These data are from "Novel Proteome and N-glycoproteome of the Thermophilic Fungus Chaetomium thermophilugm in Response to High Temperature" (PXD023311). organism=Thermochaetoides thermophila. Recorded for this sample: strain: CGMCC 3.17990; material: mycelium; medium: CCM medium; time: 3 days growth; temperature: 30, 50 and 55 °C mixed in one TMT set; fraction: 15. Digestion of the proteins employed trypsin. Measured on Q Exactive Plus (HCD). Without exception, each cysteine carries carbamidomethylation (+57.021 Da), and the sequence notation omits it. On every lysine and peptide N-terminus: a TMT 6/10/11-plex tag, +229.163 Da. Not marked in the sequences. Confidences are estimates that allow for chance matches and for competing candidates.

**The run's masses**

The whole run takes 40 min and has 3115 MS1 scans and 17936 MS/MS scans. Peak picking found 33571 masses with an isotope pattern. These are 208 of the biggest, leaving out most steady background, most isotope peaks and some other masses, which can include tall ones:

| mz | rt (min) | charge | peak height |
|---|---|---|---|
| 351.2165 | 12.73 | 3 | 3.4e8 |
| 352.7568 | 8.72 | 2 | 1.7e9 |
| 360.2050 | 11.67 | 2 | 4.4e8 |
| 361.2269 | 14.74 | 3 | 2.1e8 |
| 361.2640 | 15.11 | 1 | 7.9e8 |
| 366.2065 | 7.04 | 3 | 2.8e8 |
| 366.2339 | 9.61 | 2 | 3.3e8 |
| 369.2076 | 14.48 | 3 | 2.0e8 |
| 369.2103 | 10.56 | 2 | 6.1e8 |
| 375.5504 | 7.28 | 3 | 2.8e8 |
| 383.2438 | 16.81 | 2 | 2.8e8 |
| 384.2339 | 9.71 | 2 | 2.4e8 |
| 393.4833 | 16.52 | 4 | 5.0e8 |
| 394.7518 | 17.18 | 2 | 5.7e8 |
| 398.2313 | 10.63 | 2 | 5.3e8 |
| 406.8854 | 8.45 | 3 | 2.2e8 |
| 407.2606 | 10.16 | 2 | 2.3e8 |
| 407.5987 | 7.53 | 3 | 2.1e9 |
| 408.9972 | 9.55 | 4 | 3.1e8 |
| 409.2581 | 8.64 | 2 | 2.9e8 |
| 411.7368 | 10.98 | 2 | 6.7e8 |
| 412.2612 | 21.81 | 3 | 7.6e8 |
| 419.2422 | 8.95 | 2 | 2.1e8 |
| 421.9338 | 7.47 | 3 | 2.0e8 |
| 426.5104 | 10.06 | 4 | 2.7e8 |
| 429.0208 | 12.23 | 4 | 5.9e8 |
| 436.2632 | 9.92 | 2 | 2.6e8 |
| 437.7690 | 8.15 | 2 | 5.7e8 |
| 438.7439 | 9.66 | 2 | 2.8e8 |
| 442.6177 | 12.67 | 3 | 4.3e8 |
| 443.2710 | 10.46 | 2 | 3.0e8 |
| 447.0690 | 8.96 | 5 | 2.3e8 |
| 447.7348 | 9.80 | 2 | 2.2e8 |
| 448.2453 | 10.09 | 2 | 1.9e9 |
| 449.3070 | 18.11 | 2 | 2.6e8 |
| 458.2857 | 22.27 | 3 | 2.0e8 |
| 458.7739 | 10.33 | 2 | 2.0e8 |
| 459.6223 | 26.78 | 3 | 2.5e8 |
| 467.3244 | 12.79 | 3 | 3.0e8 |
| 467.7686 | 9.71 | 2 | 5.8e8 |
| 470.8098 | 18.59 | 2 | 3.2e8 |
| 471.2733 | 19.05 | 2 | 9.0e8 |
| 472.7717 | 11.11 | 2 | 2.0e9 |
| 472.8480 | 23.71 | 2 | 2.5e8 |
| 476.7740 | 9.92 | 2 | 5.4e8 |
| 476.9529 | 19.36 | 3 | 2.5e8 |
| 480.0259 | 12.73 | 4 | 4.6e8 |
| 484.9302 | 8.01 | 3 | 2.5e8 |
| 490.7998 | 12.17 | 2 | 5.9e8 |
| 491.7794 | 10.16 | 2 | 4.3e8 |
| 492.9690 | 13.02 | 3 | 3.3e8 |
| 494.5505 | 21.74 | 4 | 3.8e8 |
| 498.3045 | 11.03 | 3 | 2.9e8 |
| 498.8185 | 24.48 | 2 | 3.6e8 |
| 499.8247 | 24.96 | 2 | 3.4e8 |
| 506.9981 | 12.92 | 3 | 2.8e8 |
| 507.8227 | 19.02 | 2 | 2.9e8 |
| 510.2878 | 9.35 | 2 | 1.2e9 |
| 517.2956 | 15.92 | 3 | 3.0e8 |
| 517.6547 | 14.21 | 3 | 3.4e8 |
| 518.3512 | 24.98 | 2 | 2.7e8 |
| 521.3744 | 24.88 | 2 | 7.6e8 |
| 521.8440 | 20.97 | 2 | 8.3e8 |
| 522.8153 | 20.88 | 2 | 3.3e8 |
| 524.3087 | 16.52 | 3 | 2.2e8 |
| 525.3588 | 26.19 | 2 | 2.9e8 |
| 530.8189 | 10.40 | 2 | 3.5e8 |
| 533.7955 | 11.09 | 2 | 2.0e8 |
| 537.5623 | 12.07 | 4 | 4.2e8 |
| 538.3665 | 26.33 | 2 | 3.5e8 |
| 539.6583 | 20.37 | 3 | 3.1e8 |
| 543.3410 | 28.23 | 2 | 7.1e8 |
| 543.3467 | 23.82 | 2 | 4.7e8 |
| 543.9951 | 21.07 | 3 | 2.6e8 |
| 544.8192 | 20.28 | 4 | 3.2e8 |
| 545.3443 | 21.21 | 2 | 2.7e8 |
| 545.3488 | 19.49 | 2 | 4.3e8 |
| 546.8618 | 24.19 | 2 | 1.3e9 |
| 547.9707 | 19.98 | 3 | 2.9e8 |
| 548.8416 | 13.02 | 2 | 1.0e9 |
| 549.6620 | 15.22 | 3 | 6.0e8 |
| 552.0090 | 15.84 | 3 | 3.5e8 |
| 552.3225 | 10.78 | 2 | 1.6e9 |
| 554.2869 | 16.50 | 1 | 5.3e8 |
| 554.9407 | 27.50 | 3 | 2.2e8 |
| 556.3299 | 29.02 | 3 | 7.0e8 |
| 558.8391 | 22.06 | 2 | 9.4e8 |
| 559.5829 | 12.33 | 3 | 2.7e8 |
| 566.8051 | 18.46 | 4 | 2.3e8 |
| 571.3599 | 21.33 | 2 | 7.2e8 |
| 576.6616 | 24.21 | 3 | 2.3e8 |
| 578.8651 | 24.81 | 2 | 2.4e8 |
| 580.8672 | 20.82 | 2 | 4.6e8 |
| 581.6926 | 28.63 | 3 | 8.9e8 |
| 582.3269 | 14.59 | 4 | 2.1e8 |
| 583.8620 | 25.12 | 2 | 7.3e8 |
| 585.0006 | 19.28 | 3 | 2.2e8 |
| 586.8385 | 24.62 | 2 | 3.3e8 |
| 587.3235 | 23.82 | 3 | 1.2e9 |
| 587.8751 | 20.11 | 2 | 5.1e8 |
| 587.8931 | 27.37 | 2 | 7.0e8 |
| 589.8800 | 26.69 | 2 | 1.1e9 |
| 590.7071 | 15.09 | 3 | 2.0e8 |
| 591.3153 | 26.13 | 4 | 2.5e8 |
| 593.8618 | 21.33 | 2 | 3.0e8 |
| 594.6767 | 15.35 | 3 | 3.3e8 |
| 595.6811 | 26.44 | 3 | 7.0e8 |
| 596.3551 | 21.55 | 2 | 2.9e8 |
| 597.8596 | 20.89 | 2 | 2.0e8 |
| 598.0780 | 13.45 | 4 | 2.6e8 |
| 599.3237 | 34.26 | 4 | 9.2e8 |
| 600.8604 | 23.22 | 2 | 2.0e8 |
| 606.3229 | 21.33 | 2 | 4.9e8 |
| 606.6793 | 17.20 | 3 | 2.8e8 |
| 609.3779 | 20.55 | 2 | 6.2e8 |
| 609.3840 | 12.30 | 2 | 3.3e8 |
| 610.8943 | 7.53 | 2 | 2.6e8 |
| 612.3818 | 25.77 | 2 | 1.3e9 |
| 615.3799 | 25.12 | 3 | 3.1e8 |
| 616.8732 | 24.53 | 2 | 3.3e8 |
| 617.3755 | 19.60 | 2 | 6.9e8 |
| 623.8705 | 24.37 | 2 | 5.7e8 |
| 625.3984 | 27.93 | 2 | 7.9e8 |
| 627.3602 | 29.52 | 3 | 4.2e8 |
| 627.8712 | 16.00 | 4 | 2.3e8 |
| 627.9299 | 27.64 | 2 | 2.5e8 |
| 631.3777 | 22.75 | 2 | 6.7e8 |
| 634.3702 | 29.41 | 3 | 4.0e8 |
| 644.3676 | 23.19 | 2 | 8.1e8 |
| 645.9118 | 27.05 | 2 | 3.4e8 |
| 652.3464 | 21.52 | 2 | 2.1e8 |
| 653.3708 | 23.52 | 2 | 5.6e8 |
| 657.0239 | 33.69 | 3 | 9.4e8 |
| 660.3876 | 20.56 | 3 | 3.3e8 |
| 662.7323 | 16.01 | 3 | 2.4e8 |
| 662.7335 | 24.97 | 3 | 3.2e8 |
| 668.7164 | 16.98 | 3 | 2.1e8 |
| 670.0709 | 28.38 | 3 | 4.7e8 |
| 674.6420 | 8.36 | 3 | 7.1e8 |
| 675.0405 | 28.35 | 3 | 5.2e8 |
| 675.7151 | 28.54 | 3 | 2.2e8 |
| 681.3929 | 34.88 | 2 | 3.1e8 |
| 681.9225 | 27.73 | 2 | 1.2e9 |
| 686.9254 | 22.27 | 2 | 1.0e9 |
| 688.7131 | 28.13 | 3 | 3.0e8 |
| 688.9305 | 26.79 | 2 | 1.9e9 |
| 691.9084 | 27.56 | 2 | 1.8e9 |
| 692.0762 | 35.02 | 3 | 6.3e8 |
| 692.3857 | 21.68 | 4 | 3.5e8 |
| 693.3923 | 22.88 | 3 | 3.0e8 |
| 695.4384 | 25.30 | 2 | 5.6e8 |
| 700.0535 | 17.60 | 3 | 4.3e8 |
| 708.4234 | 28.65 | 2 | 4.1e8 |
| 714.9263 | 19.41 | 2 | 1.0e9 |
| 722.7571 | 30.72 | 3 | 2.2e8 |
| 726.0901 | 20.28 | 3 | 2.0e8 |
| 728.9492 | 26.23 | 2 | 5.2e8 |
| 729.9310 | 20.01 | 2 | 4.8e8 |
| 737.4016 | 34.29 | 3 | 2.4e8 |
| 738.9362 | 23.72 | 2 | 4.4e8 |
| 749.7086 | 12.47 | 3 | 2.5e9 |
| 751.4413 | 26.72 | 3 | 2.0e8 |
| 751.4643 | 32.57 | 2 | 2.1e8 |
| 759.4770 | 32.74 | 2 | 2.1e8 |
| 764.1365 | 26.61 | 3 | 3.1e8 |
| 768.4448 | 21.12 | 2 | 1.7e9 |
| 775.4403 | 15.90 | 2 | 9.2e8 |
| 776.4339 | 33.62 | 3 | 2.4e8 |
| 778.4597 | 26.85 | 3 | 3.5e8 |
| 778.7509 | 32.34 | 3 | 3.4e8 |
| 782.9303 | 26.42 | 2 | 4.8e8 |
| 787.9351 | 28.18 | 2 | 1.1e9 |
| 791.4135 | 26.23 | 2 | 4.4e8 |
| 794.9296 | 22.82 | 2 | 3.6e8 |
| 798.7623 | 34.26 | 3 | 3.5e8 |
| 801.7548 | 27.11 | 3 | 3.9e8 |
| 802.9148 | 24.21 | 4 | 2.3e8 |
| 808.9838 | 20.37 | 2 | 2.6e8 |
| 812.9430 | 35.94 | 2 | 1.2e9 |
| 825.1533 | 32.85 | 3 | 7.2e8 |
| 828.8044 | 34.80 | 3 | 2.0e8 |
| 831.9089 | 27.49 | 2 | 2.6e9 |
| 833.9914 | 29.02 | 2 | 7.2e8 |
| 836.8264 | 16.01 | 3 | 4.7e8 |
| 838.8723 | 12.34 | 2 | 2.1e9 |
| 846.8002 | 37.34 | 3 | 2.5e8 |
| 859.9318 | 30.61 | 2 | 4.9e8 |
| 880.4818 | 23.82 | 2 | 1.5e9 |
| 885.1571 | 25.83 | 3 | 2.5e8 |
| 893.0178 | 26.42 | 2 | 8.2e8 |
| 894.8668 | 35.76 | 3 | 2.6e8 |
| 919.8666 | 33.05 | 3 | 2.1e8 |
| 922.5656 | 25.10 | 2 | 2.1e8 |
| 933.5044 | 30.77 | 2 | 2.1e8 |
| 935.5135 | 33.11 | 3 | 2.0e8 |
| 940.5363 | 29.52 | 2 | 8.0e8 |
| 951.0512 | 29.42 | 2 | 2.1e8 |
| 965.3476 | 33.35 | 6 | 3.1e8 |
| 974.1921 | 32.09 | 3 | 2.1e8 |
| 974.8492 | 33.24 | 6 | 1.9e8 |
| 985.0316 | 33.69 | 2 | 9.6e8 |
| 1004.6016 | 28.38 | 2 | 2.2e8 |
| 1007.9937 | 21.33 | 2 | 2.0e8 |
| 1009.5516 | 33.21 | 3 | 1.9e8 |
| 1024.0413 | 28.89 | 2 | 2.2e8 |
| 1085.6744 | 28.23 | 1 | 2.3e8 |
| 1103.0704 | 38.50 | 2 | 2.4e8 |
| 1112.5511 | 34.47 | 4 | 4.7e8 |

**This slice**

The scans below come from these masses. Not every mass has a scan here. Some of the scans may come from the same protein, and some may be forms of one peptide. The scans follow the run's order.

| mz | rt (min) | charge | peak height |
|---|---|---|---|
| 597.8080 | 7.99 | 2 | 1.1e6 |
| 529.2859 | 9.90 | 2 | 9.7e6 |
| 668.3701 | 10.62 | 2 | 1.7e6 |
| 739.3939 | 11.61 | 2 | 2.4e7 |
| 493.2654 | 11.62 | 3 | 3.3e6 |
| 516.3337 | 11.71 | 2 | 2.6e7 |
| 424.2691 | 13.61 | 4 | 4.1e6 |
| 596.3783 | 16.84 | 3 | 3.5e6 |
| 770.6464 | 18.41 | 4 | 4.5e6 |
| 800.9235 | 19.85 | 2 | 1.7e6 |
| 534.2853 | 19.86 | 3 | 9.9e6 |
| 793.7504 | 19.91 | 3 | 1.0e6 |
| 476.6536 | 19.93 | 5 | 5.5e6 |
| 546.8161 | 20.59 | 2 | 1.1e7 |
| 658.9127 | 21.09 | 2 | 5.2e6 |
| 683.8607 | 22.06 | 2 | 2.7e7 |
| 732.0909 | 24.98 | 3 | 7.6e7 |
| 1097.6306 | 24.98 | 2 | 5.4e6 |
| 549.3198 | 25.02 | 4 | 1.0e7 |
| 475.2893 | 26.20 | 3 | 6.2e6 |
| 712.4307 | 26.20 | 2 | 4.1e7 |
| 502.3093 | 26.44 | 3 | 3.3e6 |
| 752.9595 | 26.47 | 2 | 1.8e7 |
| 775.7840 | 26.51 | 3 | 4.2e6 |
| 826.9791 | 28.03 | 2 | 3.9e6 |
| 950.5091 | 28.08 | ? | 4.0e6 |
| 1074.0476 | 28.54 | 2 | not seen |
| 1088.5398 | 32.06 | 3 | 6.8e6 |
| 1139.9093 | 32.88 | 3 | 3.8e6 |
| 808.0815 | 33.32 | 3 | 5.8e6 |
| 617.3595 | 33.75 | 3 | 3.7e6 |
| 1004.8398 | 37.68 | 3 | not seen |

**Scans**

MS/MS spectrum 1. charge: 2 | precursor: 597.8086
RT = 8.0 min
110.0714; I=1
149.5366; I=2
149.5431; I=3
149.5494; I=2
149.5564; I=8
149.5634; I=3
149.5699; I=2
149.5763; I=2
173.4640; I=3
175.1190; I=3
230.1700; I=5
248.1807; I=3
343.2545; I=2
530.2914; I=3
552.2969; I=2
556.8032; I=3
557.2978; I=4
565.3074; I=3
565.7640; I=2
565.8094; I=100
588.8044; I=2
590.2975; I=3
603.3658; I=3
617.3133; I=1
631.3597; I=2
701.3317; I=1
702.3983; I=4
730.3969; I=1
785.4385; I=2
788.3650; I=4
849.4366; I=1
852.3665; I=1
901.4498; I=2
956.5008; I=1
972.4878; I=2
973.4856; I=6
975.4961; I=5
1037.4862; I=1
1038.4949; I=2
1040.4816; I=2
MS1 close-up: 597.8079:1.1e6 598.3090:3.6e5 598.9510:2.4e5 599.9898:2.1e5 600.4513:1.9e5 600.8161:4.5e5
Proposed peptide: LSSNAM(ox)GNR
Est. probability: 90%
Alternative assignments: none
From: Peptide hydrolase (CTHT_0068250, G0SH07, Chaetomium thermophilum)
Explained peaks:
mz,ion
175.1190,y1
852.3665,y8
343.2545,b1
631.3597,b4
702.3983,b5
849.4366,b6
701.3317,y7-CH4SO
788.3650,y8-CH4SO
785.4385,b6-CH4SO
956.5008,b8-CH4SO
603.3658,a4
565.8094,p-CH4SO++
588.8044,p-H2O++
230.1700,whole tag

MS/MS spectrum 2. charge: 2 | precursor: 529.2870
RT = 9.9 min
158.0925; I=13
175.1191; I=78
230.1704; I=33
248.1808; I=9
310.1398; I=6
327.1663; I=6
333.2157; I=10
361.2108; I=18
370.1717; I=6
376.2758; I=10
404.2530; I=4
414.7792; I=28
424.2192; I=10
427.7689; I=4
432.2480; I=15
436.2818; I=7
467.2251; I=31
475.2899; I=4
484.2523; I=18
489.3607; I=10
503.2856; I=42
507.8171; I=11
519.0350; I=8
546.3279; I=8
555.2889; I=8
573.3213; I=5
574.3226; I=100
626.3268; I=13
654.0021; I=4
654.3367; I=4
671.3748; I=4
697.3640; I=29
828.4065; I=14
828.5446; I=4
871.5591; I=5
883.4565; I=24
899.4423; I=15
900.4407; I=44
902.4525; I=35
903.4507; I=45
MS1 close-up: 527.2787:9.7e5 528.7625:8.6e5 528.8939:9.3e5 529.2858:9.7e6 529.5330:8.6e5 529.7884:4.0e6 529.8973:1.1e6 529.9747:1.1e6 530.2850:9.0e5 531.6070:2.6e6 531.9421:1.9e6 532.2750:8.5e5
Proposed peptide: MAAAPPDR
Est. probability: 99%
Alternative assignments: none
From: Putative calcium ion binding protein (CTHT_0009800, G0S0F1, Chaetomium thermophilum)
Explained peaks:
mz,ion
175.1191,y1
484.2523,y4
555.2889,y5
626.3268,y6
697.3640,y7
361.2108,b1
432.2480,b2
503.2856,b3
574.3226,b4
671.3748,b5
883.4565,b7
158.0925,y1-NH3
370.1717,y3-NH3
467.2251,y4-NH3
333.2157,a1
404.2530,a2
475.2899,a3
546.3279,a4
310.1398,int(PPD)
230.1704,whole tag

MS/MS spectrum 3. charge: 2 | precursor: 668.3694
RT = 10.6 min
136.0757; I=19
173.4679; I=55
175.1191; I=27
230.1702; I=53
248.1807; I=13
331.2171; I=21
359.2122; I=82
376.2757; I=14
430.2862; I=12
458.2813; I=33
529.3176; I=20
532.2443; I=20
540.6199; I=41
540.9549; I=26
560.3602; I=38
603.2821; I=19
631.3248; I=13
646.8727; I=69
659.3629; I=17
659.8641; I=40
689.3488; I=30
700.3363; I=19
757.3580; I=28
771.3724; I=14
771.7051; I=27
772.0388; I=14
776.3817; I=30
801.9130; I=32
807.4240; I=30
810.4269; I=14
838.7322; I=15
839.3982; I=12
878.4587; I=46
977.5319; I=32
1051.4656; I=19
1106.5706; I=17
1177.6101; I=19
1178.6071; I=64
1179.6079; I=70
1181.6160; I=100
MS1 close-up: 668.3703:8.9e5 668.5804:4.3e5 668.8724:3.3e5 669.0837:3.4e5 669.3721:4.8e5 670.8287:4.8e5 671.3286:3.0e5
Proposed peptide: EVACSPSK
Est. probability: 99%
Alternative assignments: none
From: Peptide hydrolase (CTHT_0068250, G0SH07, Chaetomium thermophilum)
Explained peaks:
mz,ion
376.2757,y1
560.3602,y3
807.4240,y5
878.4587,y6
977.5319,y7
359.2122,b1
458.2813,b2
529.3176,b3
689.3488,b4
776.3817,b5
331.2171,a1
430.2862,a2
659.3629,p-H2O++
659.8641,p-NH3++
230.1702,whole tag

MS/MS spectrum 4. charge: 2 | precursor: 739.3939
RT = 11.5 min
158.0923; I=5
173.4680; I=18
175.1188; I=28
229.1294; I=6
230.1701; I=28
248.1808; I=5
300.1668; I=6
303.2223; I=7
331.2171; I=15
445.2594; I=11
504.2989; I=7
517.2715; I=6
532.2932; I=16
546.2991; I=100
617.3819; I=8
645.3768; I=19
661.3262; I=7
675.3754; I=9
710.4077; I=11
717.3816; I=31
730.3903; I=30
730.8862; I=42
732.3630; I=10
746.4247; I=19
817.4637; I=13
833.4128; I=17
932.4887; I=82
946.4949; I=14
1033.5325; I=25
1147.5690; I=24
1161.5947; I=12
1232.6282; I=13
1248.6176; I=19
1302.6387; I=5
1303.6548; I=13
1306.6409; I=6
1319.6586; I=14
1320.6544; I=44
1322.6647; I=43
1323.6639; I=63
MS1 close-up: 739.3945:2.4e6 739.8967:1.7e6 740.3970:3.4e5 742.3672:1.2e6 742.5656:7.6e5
Proposed peptide: TNSLTADTQAAR
Est. probability: 99%
Alternative assignments: none
From: Phosphatidylserine decarboxylase proenzyme 1, mitochondrial (PSD1, G0SGZ1, Chaetomium thermophilum)
Explained peaks:
mz,ion
175.1188,y1
546.2991,y5
661.3262,y6
732.3630,y7
833.4128,y8
946.4949,y9
517.2715,y10++
1147.5690,y11
331.2171,b1
445.2594,b2
532.2932,b3
645.3768,b4
746.4247,b5
817.4637,b6
932.4887,b7
1033.5325,b8
1161.5947,b9
1232.6282,b10
158.0923,y1-NH3
229.1294,y2-NH3
300.1668,y3-NH3
303.2223,a1
504.2989,a3
617.3819,a4
730.3903,p-H2O++
730.8862,p-NH3++
230.1701,whole tag

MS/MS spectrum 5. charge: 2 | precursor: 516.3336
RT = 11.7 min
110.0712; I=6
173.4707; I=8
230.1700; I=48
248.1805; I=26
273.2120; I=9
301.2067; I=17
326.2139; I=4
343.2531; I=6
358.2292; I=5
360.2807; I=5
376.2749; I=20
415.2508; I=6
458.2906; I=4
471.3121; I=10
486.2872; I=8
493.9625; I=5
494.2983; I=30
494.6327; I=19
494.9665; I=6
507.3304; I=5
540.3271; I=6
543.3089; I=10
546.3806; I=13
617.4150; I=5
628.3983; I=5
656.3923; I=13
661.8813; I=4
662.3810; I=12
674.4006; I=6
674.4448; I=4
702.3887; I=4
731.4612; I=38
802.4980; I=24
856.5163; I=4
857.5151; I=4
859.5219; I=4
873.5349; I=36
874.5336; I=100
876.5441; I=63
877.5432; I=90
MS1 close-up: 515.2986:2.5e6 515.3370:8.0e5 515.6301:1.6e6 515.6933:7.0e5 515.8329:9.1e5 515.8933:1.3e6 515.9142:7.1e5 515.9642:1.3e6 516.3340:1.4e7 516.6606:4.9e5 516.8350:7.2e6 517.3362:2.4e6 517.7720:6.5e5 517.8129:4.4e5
Proposed peptide: AGGAGLK
Est. probability: 99%
Alternative assignments: none
From: Probable Xaa-Pro aminopeptidase P (CTHT_0022480, G0S4E0, Chaetomium thermophilum)
Explained peaks:
mz,ion
376.2749,y1
546.3806,y3
617.4150,y4
674.4448,y5
731.4612,y6
301.2067,b1
358.2292,b2
415.2508,b3
486.2872,b4
543.3089,b5
656.3923,b6
273.2120,a1
458.2906,a4
628.3983,a6
507.3304,p-H2O++
230.1700,whole tag

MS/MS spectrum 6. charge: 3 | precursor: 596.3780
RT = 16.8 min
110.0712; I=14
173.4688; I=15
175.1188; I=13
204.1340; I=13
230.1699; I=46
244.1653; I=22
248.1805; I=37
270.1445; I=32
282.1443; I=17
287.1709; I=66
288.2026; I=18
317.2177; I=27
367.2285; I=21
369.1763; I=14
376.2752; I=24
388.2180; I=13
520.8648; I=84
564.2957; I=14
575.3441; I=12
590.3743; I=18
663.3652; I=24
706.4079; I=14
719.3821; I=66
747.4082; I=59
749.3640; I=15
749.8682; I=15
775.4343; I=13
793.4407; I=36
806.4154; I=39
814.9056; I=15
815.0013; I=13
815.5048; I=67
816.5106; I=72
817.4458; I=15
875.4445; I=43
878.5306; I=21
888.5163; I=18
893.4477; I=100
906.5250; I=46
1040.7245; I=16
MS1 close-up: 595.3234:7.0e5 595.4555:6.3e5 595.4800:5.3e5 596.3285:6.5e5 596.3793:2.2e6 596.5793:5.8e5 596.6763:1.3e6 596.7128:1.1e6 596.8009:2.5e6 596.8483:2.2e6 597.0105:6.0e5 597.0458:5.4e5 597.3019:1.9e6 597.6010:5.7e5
Proposed peptide: TSSIEPPLKK
Est. probability: 60%
Alternative assignments: none
From: Guanylate kinase-like domain-containing protein (CTHT_0071520, G0SFN8, Chaetomium thermophilum), if the peptide is right
Explained peaks:
mz,ion
376.2752,y1
1040.7245,y5
520.8648,y5++
747.4082,b5
590.3743,p-H2O+++
230.1699,whole tag

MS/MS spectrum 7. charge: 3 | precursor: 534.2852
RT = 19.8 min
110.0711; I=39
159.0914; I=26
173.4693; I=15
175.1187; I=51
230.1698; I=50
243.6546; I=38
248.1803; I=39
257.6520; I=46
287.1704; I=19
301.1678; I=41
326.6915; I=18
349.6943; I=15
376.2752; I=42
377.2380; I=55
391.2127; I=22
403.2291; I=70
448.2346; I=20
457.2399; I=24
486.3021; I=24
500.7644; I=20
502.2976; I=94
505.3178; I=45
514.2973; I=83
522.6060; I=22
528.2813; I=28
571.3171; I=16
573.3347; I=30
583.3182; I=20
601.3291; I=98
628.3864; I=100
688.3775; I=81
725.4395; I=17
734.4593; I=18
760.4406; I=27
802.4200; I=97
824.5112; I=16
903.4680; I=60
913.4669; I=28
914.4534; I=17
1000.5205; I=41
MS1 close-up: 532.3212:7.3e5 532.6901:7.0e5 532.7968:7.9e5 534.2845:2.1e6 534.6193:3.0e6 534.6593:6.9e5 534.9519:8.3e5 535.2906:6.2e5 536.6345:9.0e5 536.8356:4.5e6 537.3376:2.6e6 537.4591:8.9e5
Proposed peptide: FHSPTNWVVER
Est. probability: 99%
Alternative assignments: none
From: Phosphatidylserine decarboxylase proenzyme 1, mitochondrial (PSD1, G0SGZ1, Chaetomium thermophilum)
Explained peaks:
mz,ion
175.1187,y1
403.2291,y3
502.2976,y4
688.3775,y5
802.4200,y6
903.4680,y7
1000.5205,y8
500.7644,y8++
377.2380,b1
514.2973,b2
257.6520,b2++
601.3291,b3
301.1678,b3++
349.6943,b4++
913.4669,b6
457.2399,b6++
583.3182,b3-H2O
391.2127,b5-H2O++
448.2346,b6-H2O++
486.3021,a2
573.3347,a3
528.2813,p-H2O+++
110.0711,imm. H
159.0914,imm. W
230.1698,whole tag

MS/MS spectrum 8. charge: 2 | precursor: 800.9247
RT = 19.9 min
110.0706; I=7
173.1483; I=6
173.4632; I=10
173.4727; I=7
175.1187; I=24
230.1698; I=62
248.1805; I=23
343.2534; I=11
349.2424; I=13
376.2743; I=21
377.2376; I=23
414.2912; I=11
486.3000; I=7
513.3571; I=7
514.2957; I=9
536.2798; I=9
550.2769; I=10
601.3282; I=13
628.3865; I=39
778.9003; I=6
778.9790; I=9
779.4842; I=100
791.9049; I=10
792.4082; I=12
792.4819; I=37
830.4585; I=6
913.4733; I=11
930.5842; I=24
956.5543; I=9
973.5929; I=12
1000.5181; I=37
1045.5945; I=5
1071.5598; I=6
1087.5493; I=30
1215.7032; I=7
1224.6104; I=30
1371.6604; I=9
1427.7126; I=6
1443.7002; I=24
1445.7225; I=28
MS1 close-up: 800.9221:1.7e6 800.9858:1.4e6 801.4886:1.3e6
The same neutral mass as scan 7, in a different charge state and at about the same time. The peaks in common include scan 7's b1, b2, b3, b6, y1 and y8.
Proposed peptide: FHSPTNWVVER
Est. probability: 99%
Alternative assignments: none
From: Phosphatidylserine decarboxylase proenzyme 1, mitochondrial (PSD1, G0SGZ1, Chaetomium thermophilum)
Explained peaks:
mz,ion
175.1187,y1
1000.5181,y8
1087.5493,y9
1224.6104,y10
377.2376,b1
514.2957,b2
601.3282,b3
913.4733,b6
550.2769,b7++
349.2424,a1
486.3000,a2
792.4082,p-NH3++
110.0706,imm. H
230.1698,whole tag

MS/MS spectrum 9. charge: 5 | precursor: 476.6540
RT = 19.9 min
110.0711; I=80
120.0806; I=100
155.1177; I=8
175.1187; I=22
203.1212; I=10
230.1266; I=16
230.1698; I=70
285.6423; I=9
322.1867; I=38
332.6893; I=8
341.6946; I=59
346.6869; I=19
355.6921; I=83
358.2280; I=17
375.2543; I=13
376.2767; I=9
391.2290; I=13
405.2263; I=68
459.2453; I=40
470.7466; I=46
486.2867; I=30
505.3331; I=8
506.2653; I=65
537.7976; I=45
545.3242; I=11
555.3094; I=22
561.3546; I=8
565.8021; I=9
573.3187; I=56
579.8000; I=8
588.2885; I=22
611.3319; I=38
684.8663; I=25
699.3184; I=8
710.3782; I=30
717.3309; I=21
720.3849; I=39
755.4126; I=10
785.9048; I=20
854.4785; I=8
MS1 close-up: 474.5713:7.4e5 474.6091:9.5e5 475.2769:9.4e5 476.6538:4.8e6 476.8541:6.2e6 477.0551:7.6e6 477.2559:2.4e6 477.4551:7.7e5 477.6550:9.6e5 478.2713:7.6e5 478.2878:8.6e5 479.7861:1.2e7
Proposed peptide: QQSHVMAFFKEEHFR
Est. probability: 99%
Alternative assignments: none
From: NADH-ubiquinone oxidoreductase B14 subunit-like protein (CTHT_0023140, G0S4Q3, Chaetomium thermophilum)
Explained peaks:
mz,ion
175.1187,y1
322.1867,y2
459.2453,y3
230.1266,y3++
588.2885,y4
717.3309,y5
537.7976,y6++
611.3319,y7++
684.8663,y8++
720.3849,y9++
785.9048,y10++
358.2280,b1
486.2867,b2
573.3187,b3
710.3782,b4
355.6921,b4++
405.2263,b5++
470.7466,b6++
506.2653,b7++
579.8000,b8++
285.6423,y4-H2O++
699.3184,y5-H2O
555.3094,b3-H2O
346.6869,b4-H2O++
545.3242,a3
505.3331,int(FK)
110.0711,imm. H
120.0806,imm. F
230.1698,whole tag

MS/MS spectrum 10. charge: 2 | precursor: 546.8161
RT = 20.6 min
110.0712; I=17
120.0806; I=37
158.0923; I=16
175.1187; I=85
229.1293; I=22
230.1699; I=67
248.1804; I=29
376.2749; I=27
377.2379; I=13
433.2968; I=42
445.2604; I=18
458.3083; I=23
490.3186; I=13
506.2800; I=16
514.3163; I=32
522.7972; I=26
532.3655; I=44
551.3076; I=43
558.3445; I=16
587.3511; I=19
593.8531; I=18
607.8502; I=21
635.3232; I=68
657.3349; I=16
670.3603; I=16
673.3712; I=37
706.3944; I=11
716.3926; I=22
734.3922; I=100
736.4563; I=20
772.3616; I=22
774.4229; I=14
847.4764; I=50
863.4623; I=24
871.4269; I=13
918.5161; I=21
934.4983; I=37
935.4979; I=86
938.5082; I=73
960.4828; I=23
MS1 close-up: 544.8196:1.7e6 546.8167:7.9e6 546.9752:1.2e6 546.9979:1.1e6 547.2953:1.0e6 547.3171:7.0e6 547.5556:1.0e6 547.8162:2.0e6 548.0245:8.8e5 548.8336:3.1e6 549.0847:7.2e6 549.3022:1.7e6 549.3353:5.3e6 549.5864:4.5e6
Proposed peptide: FEEVIAR
Est. probability: 99%
Alternative assignments: none
From: Uncharacterized protein (CTHT_0042090, G0SAF5, Chaetomium thermophilum)
Explained peaks:
mz,ion
175.1187,y1
458.3083,y4
587.3511,y5
716.3926,y6
377.2379,b1
506.2800,b2
635.3232,b3
734.3922,b4
847.4764,b5
918.5161,b6
158.0923,y1-NH3
229.1293,y2-NH3
706.3944,a4
120.0806,imm. F
230.1699,whole tag

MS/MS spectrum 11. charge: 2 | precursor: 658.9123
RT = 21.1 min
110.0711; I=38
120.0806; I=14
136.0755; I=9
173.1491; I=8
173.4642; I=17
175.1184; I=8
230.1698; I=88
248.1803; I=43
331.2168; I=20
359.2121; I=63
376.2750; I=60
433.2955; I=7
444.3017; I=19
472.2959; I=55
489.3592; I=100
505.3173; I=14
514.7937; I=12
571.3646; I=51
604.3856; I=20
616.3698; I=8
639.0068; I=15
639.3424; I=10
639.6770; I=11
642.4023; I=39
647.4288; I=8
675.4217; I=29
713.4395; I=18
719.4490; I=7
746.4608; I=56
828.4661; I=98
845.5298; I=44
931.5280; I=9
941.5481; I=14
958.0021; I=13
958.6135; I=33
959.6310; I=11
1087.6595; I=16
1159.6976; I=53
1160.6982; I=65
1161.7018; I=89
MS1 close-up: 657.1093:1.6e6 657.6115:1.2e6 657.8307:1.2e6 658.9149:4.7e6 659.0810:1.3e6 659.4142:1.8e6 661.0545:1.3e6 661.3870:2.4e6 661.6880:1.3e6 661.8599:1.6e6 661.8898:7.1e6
Proposed peptide: EIVAADLK
Est. probability: 99%
Alternative assignments: none
From: Uncharacterized protein (CTHT_0040070, G0S8R5, Chaetomium thermophilum)
Explained peaks:
mz,ion
376.2750,y1
489.3592,y2
604.3856,y3
675.4217,y4
746.4608,y5
845.5298,y6
958.6135,y7
359.2121,b1
472.2959,b2
571.3646,b3
642.4023,b4
713.4395,b5
828.4661,b6
941.5481,b7
331.2168,a1
444.3017,a2
230.1698,whole tag

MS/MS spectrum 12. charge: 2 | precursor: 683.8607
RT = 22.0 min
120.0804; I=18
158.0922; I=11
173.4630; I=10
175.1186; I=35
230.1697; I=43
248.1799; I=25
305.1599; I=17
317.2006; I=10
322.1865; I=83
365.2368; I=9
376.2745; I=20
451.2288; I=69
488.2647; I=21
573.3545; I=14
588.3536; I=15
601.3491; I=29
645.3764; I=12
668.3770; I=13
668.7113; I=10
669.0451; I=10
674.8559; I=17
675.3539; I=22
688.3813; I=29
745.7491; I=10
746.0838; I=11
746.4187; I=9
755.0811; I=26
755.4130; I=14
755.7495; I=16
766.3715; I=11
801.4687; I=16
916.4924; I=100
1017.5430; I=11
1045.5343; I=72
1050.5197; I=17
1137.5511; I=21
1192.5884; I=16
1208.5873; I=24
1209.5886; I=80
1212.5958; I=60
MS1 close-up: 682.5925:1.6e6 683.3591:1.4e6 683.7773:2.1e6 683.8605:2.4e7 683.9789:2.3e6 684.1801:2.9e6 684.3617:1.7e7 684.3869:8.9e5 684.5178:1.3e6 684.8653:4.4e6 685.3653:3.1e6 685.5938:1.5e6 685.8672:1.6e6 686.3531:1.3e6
Proposed peptide: SGNISLDEFR
Est. probability: 99%
Alternative assignments: none
From: Putative calcium ion binding protein (CTHT_0009800, G0S0F1, Chaetomium thermophilum)
Explained peaks:
mz,ion
175.1186,y1
322.1865,y2
451.2288,y3
766.3715,y6
1050.5197,y9
317.2006,b1
488.2647,b3
601.3491,b4
688.3813,b5
801.4687,b6
916.4924,b7
1045.5343,b8
158.0922,y1-NH3
305.1599,y2-NH3
573.3545,a4
1017.5430,a8
674.8559,p-H2O++
675.3539,p-NH3++
120.0804,imm. F
230.1697,whole tag

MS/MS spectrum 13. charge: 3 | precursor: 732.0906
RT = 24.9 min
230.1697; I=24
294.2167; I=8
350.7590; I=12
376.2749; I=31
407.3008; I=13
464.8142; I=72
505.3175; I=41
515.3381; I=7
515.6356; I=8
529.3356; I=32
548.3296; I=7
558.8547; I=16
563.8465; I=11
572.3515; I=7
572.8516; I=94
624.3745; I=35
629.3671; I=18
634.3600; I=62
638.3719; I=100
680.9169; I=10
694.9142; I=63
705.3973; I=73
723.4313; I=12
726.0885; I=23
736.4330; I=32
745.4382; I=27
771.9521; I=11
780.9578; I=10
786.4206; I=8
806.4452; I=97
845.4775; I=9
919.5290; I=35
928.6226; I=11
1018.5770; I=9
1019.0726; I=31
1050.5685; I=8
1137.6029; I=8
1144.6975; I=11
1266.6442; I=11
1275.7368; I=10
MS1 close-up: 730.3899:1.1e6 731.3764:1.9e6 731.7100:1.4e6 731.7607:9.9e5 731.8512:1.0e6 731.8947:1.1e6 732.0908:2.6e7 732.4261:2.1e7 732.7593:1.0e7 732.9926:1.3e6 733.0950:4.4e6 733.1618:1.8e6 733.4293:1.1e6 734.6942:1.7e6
Proposed peptide: KLIDESMLTAEEK
Est. probability: 99%
Alternative assignments: none
From: Probable Xaa-Pro aminopeptidase P (CTHT_0022480, G0S4E0, Chaetomium thermophilum)
Explained peaks:
mz,ion
376.2749,y1
505.3175,y2
634.3600,y3
705.3973,y4
806.4452,y5
919.5290,y6
1050.5685,y7
1137.6029,y8
1266.6442,y9
294.2167,b1++
350.7590,b2++
407.3008,b3++
928.6226,b4
464.8142,b4++
529.3356,b5++
1144.6975,b6
572.8516,b6++
1275.7368,b7
638.3719,b7++
694.9142,b8++
745.4382,b9++
780.9578,b10++
845.4775,b11++
563.8465,b6-H2O++
629.3671,b7-H2O++
736.4330,b9-H2O++
771.9521,b10-H2O++
726.0885,p-H2O+++
230.1697,whole tag

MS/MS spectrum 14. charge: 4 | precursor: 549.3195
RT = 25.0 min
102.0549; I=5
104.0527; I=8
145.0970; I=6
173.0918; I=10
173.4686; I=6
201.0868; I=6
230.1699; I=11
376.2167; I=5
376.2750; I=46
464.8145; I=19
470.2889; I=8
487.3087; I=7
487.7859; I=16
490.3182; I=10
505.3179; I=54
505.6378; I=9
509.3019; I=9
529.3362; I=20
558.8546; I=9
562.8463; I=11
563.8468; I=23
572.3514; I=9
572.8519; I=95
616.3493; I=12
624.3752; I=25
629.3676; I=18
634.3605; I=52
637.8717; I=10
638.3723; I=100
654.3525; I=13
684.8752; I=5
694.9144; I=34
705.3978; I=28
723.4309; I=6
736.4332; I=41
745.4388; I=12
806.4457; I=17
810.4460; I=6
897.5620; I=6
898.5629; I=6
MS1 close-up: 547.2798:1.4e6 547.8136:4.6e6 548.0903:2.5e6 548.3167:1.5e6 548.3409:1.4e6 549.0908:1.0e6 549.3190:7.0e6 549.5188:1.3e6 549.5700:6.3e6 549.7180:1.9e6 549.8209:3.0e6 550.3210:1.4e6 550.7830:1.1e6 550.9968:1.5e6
Same neutral mass as scan 13, in a different charge state and at about the same time. Shared peaks include scan 13's b7++, b8++, b9++, y1, y2, y3, y4 and y5.
Proposed peptide: KLIDESMLTAEEK
Est. probability: 99%
Alternative assignments: none
From: Probable Xaa-Pro aminopeptidase P (CTHT_0022480, G0S4E0, Chaetomium thermophilum)
Explained peaks:
mz,ion
376.2750,y1
505.3179,y2
634.3605,y3
705.3978,y4
806.4457,y5
464.8145,b4++
529.3362,b5++
572.8519,b6++
638.3723,b7++
694.9144,b8++
745.4388,b9++
487.3087,y2-H2O
616.3493,y3-H2O
563.8468,b6-H2O++
629.3676,b7-H2O++
736.4332,b9-H2O++
145.0970,int(TA-CO)
173.0918,int(TA)
201.0868,int(AE)
102.0549,imm. E
104.0527,imm. M
230.1699,whole tag

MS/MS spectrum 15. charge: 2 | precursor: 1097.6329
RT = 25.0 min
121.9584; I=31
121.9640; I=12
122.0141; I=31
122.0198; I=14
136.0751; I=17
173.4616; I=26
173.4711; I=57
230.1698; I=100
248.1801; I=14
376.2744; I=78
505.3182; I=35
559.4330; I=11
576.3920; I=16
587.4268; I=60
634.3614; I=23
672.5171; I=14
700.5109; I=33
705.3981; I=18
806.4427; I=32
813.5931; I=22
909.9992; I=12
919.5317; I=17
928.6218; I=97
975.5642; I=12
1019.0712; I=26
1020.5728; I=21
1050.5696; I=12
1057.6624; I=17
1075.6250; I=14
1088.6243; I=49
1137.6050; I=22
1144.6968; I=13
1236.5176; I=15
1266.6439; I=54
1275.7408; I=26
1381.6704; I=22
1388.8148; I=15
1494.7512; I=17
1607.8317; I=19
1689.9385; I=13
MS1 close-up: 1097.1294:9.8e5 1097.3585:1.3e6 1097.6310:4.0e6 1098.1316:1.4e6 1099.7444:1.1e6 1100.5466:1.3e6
Same neutral mass as scan 13, in a different charge state and at about the same time. Recurring here: that scan's y2, y3, y4, y5, y6, y7, y8 and y9.
Proposed peptide: KLIDESMLTAEEK
Est. probability: 99%
Alternative assignments: none
From: Probable Xaa-Pro aminopeptidase P (CTHT_0022480, G0S4E0, Chaetomium thermophilum)
Explained peaks:
mz,ion
376.2744,y1
505.3182,y2
634.3614,y3
705.3981,y4
806.4427,y5
919.5317,y6
1050.5696,y7
1137.6050,y8
1266.6439,y9
1381.6704,y10
1494.7512,y11
1607.8317,y12
587.4268,b1
700.5109,b2
813.5931,b3
928.6218,b4
1057.6624,b5
1144.6968,b6
1275.7408,b7
1388.8148,b8
1689.9385,b11
909.9992,b12++
559.4330,a1
672.5171,a2
1088.6243,p-H2O++
230.1698,whole tag

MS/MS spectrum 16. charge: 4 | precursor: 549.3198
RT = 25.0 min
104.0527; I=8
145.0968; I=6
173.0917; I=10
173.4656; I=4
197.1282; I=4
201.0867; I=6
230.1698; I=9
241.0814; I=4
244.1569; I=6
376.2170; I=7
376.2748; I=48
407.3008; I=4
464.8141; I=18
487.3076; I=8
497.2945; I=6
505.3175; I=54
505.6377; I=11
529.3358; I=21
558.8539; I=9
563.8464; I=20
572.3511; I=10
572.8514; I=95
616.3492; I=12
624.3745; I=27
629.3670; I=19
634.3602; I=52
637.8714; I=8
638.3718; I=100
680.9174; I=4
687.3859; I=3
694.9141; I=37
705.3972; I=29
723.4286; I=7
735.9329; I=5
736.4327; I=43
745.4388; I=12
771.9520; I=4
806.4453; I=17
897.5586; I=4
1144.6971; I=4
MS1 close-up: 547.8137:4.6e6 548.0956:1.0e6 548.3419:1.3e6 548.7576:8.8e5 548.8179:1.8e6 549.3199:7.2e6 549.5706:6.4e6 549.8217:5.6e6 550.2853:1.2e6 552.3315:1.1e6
Same neutral mass as scan 13, at another charge and at about the same time. The peaks in common include scan 13's b7++, b8++, b9++, y1, y2, y3, y4 and y5.
Proposed peptide: KLIDESMLTAEEK
Est. probability: 99%
Alternative assignments: none
From: Probable Xaa-Pro aminopeptidase P (CTHT_0022480, G0S4E0, Chaetomium thermophilum)
Explained peaks:
mz,ion
376.2748,y1
505.3175,y2
634.3602,y3
705.3972,y4
806.4453,y5
407.3008,b3++
464.8141,b4++
529.3358,b5++
1144.6971,b6
572.8514,b6++
638.3718,b7++
694.9141,b8++
745.4388,b9++
487.3076,y2-H2O
244.1569,y2-H2O++
616.3492,y3-H2O
687.3859,y4-H2O
563.8464,b6-H2O++
629.3670,b7-H2O++
736.4327,b9-H2O++
771.9520,b10-H2O++
145.0968,int(TA-CO)
173.0917,int(TA)
201.0867,int(AE)
104.0527,imm. M
230.1698,whole tag

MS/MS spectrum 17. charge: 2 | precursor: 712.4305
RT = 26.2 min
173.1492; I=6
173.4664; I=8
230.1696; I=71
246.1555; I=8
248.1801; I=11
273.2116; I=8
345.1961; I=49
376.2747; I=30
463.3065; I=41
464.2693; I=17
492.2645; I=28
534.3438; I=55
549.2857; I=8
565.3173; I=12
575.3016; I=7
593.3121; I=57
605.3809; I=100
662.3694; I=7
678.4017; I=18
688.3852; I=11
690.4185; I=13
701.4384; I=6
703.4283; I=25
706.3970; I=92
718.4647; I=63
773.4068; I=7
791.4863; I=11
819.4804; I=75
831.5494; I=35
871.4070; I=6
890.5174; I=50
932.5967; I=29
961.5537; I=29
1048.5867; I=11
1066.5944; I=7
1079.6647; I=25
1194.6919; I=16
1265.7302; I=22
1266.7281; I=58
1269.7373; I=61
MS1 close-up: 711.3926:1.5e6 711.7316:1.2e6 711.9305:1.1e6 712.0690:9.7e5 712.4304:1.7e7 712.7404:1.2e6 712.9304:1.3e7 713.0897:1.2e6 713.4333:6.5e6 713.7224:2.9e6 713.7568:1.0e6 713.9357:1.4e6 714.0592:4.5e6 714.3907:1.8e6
Proposed peptide: IYVDLTGGK
Est. probability: 20%
Alternative assignments: IYVLDTGGK, 15%; FSVRLESK, 10%
From: Smr domain-containing protein (CTHT_0022930, G0S4I3, Chaetomium thermophilum), if the peptide is right
Explained peaks, taking the likeliest candidate:
mz,ion
376.2747,y1
819.4804,y6
605.3809,b3
1048.5867,b8
703.4283,p-H2O++
230.1696,whole tag

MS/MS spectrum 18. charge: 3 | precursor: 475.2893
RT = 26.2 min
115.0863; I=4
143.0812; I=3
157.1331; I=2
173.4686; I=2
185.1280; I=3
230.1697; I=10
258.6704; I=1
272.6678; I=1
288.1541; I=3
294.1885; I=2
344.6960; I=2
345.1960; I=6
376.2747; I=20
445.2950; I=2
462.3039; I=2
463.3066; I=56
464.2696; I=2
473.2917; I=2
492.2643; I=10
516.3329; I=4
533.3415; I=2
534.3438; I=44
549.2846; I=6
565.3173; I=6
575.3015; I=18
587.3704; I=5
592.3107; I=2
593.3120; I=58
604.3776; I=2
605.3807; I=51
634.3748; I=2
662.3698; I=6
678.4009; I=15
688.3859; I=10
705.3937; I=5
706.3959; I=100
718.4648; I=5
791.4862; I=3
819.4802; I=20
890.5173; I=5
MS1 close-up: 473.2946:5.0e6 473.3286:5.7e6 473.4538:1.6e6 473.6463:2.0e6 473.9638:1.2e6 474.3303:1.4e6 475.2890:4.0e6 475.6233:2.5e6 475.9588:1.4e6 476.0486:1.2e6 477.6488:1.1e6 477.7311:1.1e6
Proposed peptide: IYVLDTGGK
Est. probability: 60%
Alternative assignments: IYVDLTGGK, 15%
Explained peaks, taking the likeliest candidate:
mz,ion
376.2747,y1
706.3959,y5
819.4802,y6
605.3807,b3
718.4648,b4
473.2917,y3-NH3
688.3859,y5-H2O
344.6960,y5-H2O++
587.3704,b3-H2O
230.1697,whole tag

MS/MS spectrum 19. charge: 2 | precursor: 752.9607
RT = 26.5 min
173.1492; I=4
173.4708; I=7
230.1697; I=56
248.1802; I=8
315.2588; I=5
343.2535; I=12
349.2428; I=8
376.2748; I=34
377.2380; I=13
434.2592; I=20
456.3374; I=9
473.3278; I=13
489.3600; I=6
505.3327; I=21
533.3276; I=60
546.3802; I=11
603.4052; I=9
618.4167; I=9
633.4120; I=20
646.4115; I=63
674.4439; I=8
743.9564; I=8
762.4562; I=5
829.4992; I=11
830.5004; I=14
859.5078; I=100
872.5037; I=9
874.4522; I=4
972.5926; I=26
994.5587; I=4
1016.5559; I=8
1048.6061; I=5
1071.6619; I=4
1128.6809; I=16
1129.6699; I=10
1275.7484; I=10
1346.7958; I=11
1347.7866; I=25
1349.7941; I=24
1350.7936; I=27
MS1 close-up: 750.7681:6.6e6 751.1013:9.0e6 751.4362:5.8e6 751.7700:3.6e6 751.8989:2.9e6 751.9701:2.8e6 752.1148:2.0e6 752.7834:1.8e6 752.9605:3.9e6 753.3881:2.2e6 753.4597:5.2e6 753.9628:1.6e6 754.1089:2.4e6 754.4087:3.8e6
Proposed peptide: FGVLPESGIK
Est. probability: 99%
Alternative assignments: none
From: Peptide hydrolase (CTHT_0068250, G0SH07, Chaetomium thermophilum)
Explained peaks:
mz,ion
376.2748,y1
489.3600,y2
546.3802,y3
633.4120,y4
762.4562,y5
859.5078,y6
972.5926,y7
1071.6619,y8
1128.6809,y9
377.2380,b1
434.2592,b2
533.3276,b3
646.4115,b4
872.5037,b6
1016.5559,b8
349.2428,a1
505.3327,a3
618.4167,a4
743.9564,p-H2O++
230.1697,whole tag

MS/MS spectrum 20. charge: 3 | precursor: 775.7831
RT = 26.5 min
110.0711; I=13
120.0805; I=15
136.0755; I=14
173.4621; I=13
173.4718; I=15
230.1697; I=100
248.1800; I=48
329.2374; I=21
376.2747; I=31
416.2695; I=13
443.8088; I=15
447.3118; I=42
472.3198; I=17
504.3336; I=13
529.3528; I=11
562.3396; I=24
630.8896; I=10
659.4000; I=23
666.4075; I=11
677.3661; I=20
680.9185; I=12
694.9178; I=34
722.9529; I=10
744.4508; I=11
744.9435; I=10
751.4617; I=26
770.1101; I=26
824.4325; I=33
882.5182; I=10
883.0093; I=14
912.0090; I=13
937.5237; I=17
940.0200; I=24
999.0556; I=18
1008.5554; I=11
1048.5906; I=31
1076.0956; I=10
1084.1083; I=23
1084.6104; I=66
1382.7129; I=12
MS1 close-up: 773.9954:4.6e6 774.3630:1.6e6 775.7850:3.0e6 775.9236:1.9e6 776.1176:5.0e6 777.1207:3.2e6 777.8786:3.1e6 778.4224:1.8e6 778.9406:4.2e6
Proposed peptide: no peptide assigned

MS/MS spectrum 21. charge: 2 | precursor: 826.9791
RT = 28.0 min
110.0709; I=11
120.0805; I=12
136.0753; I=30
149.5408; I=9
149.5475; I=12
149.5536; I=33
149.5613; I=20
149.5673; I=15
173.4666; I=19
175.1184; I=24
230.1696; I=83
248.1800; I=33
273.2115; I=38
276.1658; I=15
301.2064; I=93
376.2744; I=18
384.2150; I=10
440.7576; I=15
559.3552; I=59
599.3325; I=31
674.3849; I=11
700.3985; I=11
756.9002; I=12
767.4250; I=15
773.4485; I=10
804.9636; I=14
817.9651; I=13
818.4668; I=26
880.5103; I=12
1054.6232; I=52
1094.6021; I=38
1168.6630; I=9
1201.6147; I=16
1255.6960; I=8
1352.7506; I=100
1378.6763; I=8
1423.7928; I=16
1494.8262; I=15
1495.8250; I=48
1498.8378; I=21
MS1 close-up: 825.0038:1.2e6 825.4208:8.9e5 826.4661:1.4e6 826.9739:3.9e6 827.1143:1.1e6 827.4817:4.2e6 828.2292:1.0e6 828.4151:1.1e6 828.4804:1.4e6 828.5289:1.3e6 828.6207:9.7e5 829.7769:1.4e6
Proposed peptide: APSNPALVDLIASR
Est. probability: 99%
Alternative assignments: none
From: ATP phosphoribosyltransferase (CTHT_0059680, G0SET9, Chaetomium thermophilum)
Explained peaks:
mz,ion
175.1184,y1
559.3552,y5
674.3849,y6
773.4485,y7
1054.6232,y10
1168.6630,y11
1255.6960,y12
1352.7506,y13
301.2064,b1
599.3325,b4
767.4250,b6
880.5103,b7
1094.6021,b9
273.2115,a1
818.4668,p-NH3++
230.1696,whole tag

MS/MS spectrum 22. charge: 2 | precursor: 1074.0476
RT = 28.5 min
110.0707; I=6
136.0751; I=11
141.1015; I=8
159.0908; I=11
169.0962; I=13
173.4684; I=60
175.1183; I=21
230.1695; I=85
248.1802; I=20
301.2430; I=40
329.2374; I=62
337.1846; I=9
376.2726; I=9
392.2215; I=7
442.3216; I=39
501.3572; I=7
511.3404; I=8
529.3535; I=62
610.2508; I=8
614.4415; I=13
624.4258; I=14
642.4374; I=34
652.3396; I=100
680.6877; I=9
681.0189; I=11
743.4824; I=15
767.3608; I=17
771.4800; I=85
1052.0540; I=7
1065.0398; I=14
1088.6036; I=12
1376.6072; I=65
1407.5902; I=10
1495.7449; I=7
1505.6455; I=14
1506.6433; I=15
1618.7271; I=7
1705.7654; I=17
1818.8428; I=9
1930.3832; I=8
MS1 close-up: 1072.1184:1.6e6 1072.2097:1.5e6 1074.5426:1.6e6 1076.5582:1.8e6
Proposed peptide: VLSIEPGYYEDGSYGIR
Est. probability: 99%
Alternative assignments: none
From: Probable Xaa-Pro aminopeptidase P (CTHT_0022480, G0S4E0, Chaetomium thermophilum)
Explained peaks:
mz,ion
175.1183,y1
652.3396,y6
767.3608,y7
1376.6072,y12
1505.6455,y13
1618.7271,y14
1705.7654,y15
1818.8428,y16
329.2374,b1
442.3216,b2
529.3535,b3
642.4374,b4
771.4800,b5
1495.7449,b11
511.3404,b3-H2O
624.4258,b4-H2O
301.2430,a1
501.3572,a3
614.4415,a4
743.4824,a5
1065.0398,p-H2O++
610.2508,int(PGYYE)
136.0751,imm. Y
230.1695,whole tag
1506.6433,y13 iso1

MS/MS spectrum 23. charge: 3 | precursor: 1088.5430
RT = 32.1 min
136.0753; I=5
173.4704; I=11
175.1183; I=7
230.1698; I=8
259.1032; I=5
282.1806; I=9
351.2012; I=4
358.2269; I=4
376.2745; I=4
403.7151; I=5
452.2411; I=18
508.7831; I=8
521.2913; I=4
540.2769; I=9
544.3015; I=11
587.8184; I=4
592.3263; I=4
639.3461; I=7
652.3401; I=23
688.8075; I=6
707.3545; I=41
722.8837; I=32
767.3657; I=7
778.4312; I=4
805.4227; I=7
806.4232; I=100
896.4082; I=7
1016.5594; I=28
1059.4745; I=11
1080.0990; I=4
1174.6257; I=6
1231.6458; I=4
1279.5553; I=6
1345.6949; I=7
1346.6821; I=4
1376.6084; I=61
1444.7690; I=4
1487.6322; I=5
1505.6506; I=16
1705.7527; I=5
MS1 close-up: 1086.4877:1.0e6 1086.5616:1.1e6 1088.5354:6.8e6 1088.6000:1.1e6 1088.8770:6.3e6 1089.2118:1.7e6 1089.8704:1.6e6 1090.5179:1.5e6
Proposed peptide: QYADVPLASGNVLSIEPGYYEDGSYGIR isolated at M+1
Est. probability: 99%
Alternative assignments: none
From: Probable Xaa-Pro aminopeptidase P (CTHT_0022480, G0S4E0, Chaetomium thermophilum)
Explained peaks:
mz,ion
175.1183,y1
652.3401,y6
767.3657,y7
896.4082,y8
1059.4745,y9
1279.5553,y11
1376.6084,y12
688.8075,y12++
1505.6506,y13
1705.7527,y15
358.2269,b1
521.2913,b2
592.3263,b3
707.3545,b4
806.4232,b5
1016.5594,b7
1174.6257,b9
1231.6458,b10
1345.6949,b11
1444.7690,b12
1487.6322,y13-H2O
778.4312,a5
259.1032,int(SGN)
282.1806,int(PLA)
540.2769,int(PLASGN)
136.0753,imm. Y
230.1698,whole tag

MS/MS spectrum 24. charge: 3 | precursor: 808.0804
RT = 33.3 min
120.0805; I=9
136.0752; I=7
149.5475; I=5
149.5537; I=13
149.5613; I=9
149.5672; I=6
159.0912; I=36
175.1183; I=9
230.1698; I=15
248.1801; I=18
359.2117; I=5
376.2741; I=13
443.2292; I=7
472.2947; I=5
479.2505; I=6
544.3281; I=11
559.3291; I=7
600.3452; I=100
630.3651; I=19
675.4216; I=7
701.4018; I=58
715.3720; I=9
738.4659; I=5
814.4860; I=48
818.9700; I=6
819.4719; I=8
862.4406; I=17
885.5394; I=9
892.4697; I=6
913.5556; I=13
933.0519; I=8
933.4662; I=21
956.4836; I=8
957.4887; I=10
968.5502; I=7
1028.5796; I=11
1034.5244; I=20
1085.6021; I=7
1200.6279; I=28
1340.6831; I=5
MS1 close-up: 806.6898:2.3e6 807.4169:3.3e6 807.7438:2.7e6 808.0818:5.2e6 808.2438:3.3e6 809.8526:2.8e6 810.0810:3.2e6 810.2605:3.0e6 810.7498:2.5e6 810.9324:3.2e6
Proposed peptide: ELSAALVN(deam)GDWTAFDPQTVR isolated at M+2
Est. probability: 90%
Alternative assignments: none
From: Putative calcium ion binding protein (CTHT_0009800, G0S0F1, Chaetomium thermophilum)
Explained peaks:
mz,ion
175.1183,y1
600.3452,y5
715.3720,y6
862.4406,y7
1034.5244,y9
359.2117,b1
472.2947,b2
559.3291,b3
630.3651,b4
701.4018,b5
814.4860,b6
913.5556,b7
1028.5796,b8
1085.6021,b9
1200.6279,b10
120.0805,imm. F
159.0912,imm. W
230.1698,whole tag

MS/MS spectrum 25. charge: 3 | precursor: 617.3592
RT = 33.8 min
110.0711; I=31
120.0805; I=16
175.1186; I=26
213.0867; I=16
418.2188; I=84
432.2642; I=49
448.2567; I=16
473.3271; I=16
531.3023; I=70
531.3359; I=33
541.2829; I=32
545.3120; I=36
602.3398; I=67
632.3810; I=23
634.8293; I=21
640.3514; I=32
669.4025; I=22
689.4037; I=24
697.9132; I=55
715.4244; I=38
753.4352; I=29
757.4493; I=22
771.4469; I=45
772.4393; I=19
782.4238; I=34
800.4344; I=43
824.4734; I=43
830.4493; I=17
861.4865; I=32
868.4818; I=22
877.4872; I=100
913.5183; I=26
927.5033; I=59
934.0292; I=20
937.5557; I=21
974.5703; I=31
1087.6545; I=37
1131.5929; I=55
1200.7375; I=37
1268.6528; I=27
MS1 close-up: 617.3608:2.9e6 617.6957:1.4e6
Proposed peptide: DSIPASILALVTAHGR
Est. probability: 99%
Alternative assignments: none
From: Nucleolar 27S pre-rRNA processing Urb2/Npa2 C-terminal domain-containing protein (CTHT_0022950, G0S4I5, Chaetomium thermophilum)
Explained peaks:
mz,ion
175.1186,y1
541.2829,y5
640.3514,y6
753.4352,y7
824.4734,y8
937.5557,y9
545.3120,b3
800.4344,b6
913.5183,b7
782.4238,b6-H2O
772.4393,a6
110.0711,imm. H
Apparently also in the isolation window: TTVTGTALLIHGFPDLALGWR/4 at m/z 617.85, with y3 418.2188, b2 432.2642, y4 531.3023, b3 531.3359, y5 602.3398, b4 632.3810, b5 689.4037, y6 715.4244, y7 830.4493, b7 861.4865, y8 927.5033, b8 974.5703, b9 1087.6545, y10 1131.5929, b10 1200.7375, y11 1268.6528

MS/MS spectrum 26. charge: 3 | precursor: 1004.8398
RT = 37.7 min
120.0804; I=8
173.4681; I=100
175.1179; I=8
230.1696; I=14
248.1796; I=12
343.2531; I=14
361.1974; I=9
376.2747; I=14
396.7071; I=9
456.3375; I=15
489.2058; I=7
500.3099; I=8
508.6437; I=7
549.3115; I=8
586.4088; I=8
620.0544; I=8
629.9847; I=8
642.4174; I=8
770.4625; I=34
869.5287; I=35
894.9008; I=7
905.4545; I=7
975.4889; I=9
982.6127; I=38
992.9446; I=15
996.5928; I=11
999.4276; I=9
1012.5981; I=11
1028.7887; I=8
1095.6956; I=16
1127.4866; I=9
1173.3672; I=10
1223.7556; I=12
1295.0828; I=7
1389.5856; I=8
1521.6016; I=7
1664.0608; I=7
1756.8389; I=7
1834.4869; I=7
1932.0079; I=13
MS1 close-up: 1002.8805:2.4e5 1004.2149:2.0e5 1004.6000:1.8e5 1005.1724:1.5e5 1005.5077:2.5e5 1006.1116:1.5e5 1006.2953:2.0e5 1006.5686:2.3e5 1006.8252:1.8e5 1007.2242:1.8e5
Proposed peptide: LNVVDVLLQQSNADFQETM(ox)NFWR
Est. probability: 99%
Alternative assignments: none
From: NADH-ubiquinone oxidoreductase B14 subunit-like protein (CTHT_0023140, G0S4Q3, Chaetomium thermophilum)
Explained peaks:
mz,ion
175.1179,y1
361.1974,y2
999.4276,y7
1127.4866,y8
1389.5856,y10
343.2531,b1
770.4625,b5
869.5287,b6
982.6127,b7
1095.6956,b8
1223.7556,b9
120.0804,imm. F
230.1696,whole tag

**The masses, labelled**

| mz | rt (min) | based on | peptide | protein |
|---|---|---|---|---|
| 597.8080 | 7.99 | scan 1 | LSSNAM(ox)GNR | Peptide hydrolase (G0SH07) |
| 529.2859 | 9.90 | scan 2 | MAAAPPDR | Putative calcium ion binding protein (G0S0F1) |
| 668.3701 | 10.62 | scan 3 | EVACSPSK | Peptide hydrolase (G0SH07) |
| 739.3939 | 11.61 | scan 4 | TNSLTADTQAAR | PSD1 |
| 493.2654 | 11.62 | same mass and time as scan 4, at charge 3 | TNSLTADTQAAR | PSD1 |
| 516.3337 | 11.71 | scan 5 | AGGAGLK | Probable Xaa-Pro aminopeptidase P (G0S4E0) |
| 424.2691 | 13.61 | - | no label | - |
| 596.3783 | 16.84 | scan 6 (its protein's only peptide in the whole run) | TSSIEPPLKK (uncertain) | Guanylate kinase-like domain-containing protein (G0SFN8), if the peptide is right (rests on one peptide) |
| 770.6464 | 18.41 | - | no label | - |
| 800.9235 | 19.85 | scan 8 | FHSPTNWVVER | PSD1 |
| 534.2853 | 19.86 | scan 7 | FHSPTNWVVER | PSD1 |
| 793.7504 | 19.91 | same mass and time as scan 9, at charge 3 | QQSHVMAFFKEEHFR | NADH-ubiquinone oxidoreductase B14 subunit-like protein (G0S4Q3) |
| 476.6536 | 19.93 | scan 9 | QQSHVMAFFKEEHFR | NADH-ubiquinone oxidoreductase B14 subunit-like protein (G0S4Q3) |
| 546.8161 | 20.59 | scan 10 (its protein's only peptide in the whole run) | FEEVIAR | Uncharacterized protein (G0SAF5) (rests on one peptide) |
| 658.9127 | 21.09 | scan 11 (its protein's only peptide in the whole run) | EIVAADLK | Uncharacterized protein (G0S8R5) (rests on one peptide) |
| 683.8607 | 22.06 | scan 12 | SGNISLDEFR | Putative calcium ion binding protein (G0S0F1) |
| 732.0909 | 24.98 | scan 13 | KLIDESMLTAEEK | Probable Xaa-Pro aminopeptidase P (G0S4E0) |
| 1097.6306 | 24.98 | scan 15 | KLIDESMLTAEEK | Probable Xaa-Pro aminopeptidase P (G0S4E0) |
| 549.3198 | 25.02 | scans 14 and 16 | KLIDESMLTAEEK | Probable Xaa-Pro aminopeptidase P (G0S4E0) |
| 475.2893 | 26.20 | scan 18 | IYVLDTGGK (uncertain) | - |
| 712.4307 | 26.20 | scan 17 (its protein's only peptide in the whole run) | IYVDLTGGK (only a guess) | Smr domain-containing protein (G0S4I3), if the peptide is right (rests on one peptide) |
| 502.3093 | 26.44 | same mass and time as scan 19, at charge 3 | FGVLPESGIK | Peptide hydrolase (G0SH07) |
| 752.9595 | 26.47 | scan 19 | FGVLPESGIK | Peptide hydrolase (G0SH07) |
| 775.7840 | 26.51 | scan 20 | no label | - |
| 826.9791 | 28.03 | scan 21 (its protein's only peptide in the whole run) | APSNPALVDLIASR | ATP phosphoribosyltransferase (G0SET9) (rests on one peptide) |
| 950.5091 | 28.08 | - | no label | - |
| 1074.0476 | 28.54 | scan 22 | VLSIEPGYYEDGSYGIR | Probable Xaa-Pro aminopeptidase P (G0S4E0) |
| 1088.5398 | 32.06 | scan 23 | QYADVPLASGNVLSIEPGYYEDGSYGIR isolated at M+1 | Probable Xaa-Pro aminopeptidase P (G0S4E0) |
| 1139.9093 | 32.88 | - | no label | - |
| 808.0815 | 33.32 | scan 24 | ELSAALVN(deam)GDWTAFDPQTVR isolated at M+2 | Putative calcium ion binding protein (G0S0F1) |
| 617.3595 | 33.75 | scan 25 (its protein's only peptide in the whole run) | DSIPASILALVTAHGR | Nucleolar 27S pre-rRNA processing Urb2/Npa2 C-terminal domain-containing protein (G0S4I5) (rests on one peptide) |
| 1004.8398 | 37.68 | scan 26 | LNVVDVLLQQSNADFQETM(ox)NFWR | NADH-ubiquinone oxidoreductase B14 subunit-like protein (G0S4Q3) |

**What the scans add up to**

- Scans 1, 3 and 19: 3 peptides of Peptide hydrolase (CTHT_0068250, G0SH07, Chaetomium thermophilum). These scans cover residues 353-361, 850-857 and 947-956 of its 1039 residues.
- Scans 2, 12 and 24: 3 peptides of Putative calcium ion binding protein (CTHT_0009800, G0S0F1, Chaetomium thermophilum). These scans cover residues 83-90, 152-171 and 212-221 of its 297 residues.
- Scans 4, 7 and 8: 2 peptides of Phosphatidylserine decarboxylase proenzyme 1, mitochondrial (PSD1, G0SGZ1, Chaetomium thermophilum). These scans cover residues 341-351 and 414-425 of its 514 residues.
- Scans 5, 13, 14, 15, 16, 22 and 23: 4 peptides of Probable Xaa-Pro aminopeptidase P (CTHT_0022480, G0S4E0, Chaetomium thermophilum). These scans cover residues 233-239, 605-632 and 667-679 of its 714 residues.
- Scans 9 and 26: 2 peptides of NADH-ubiquinone oxidoreductase B14 subunit-like protein (CTHT_0023140, G0S4Q3, Chaetomium thermophilum). These scans cover residues 69-106 of its 124 residues.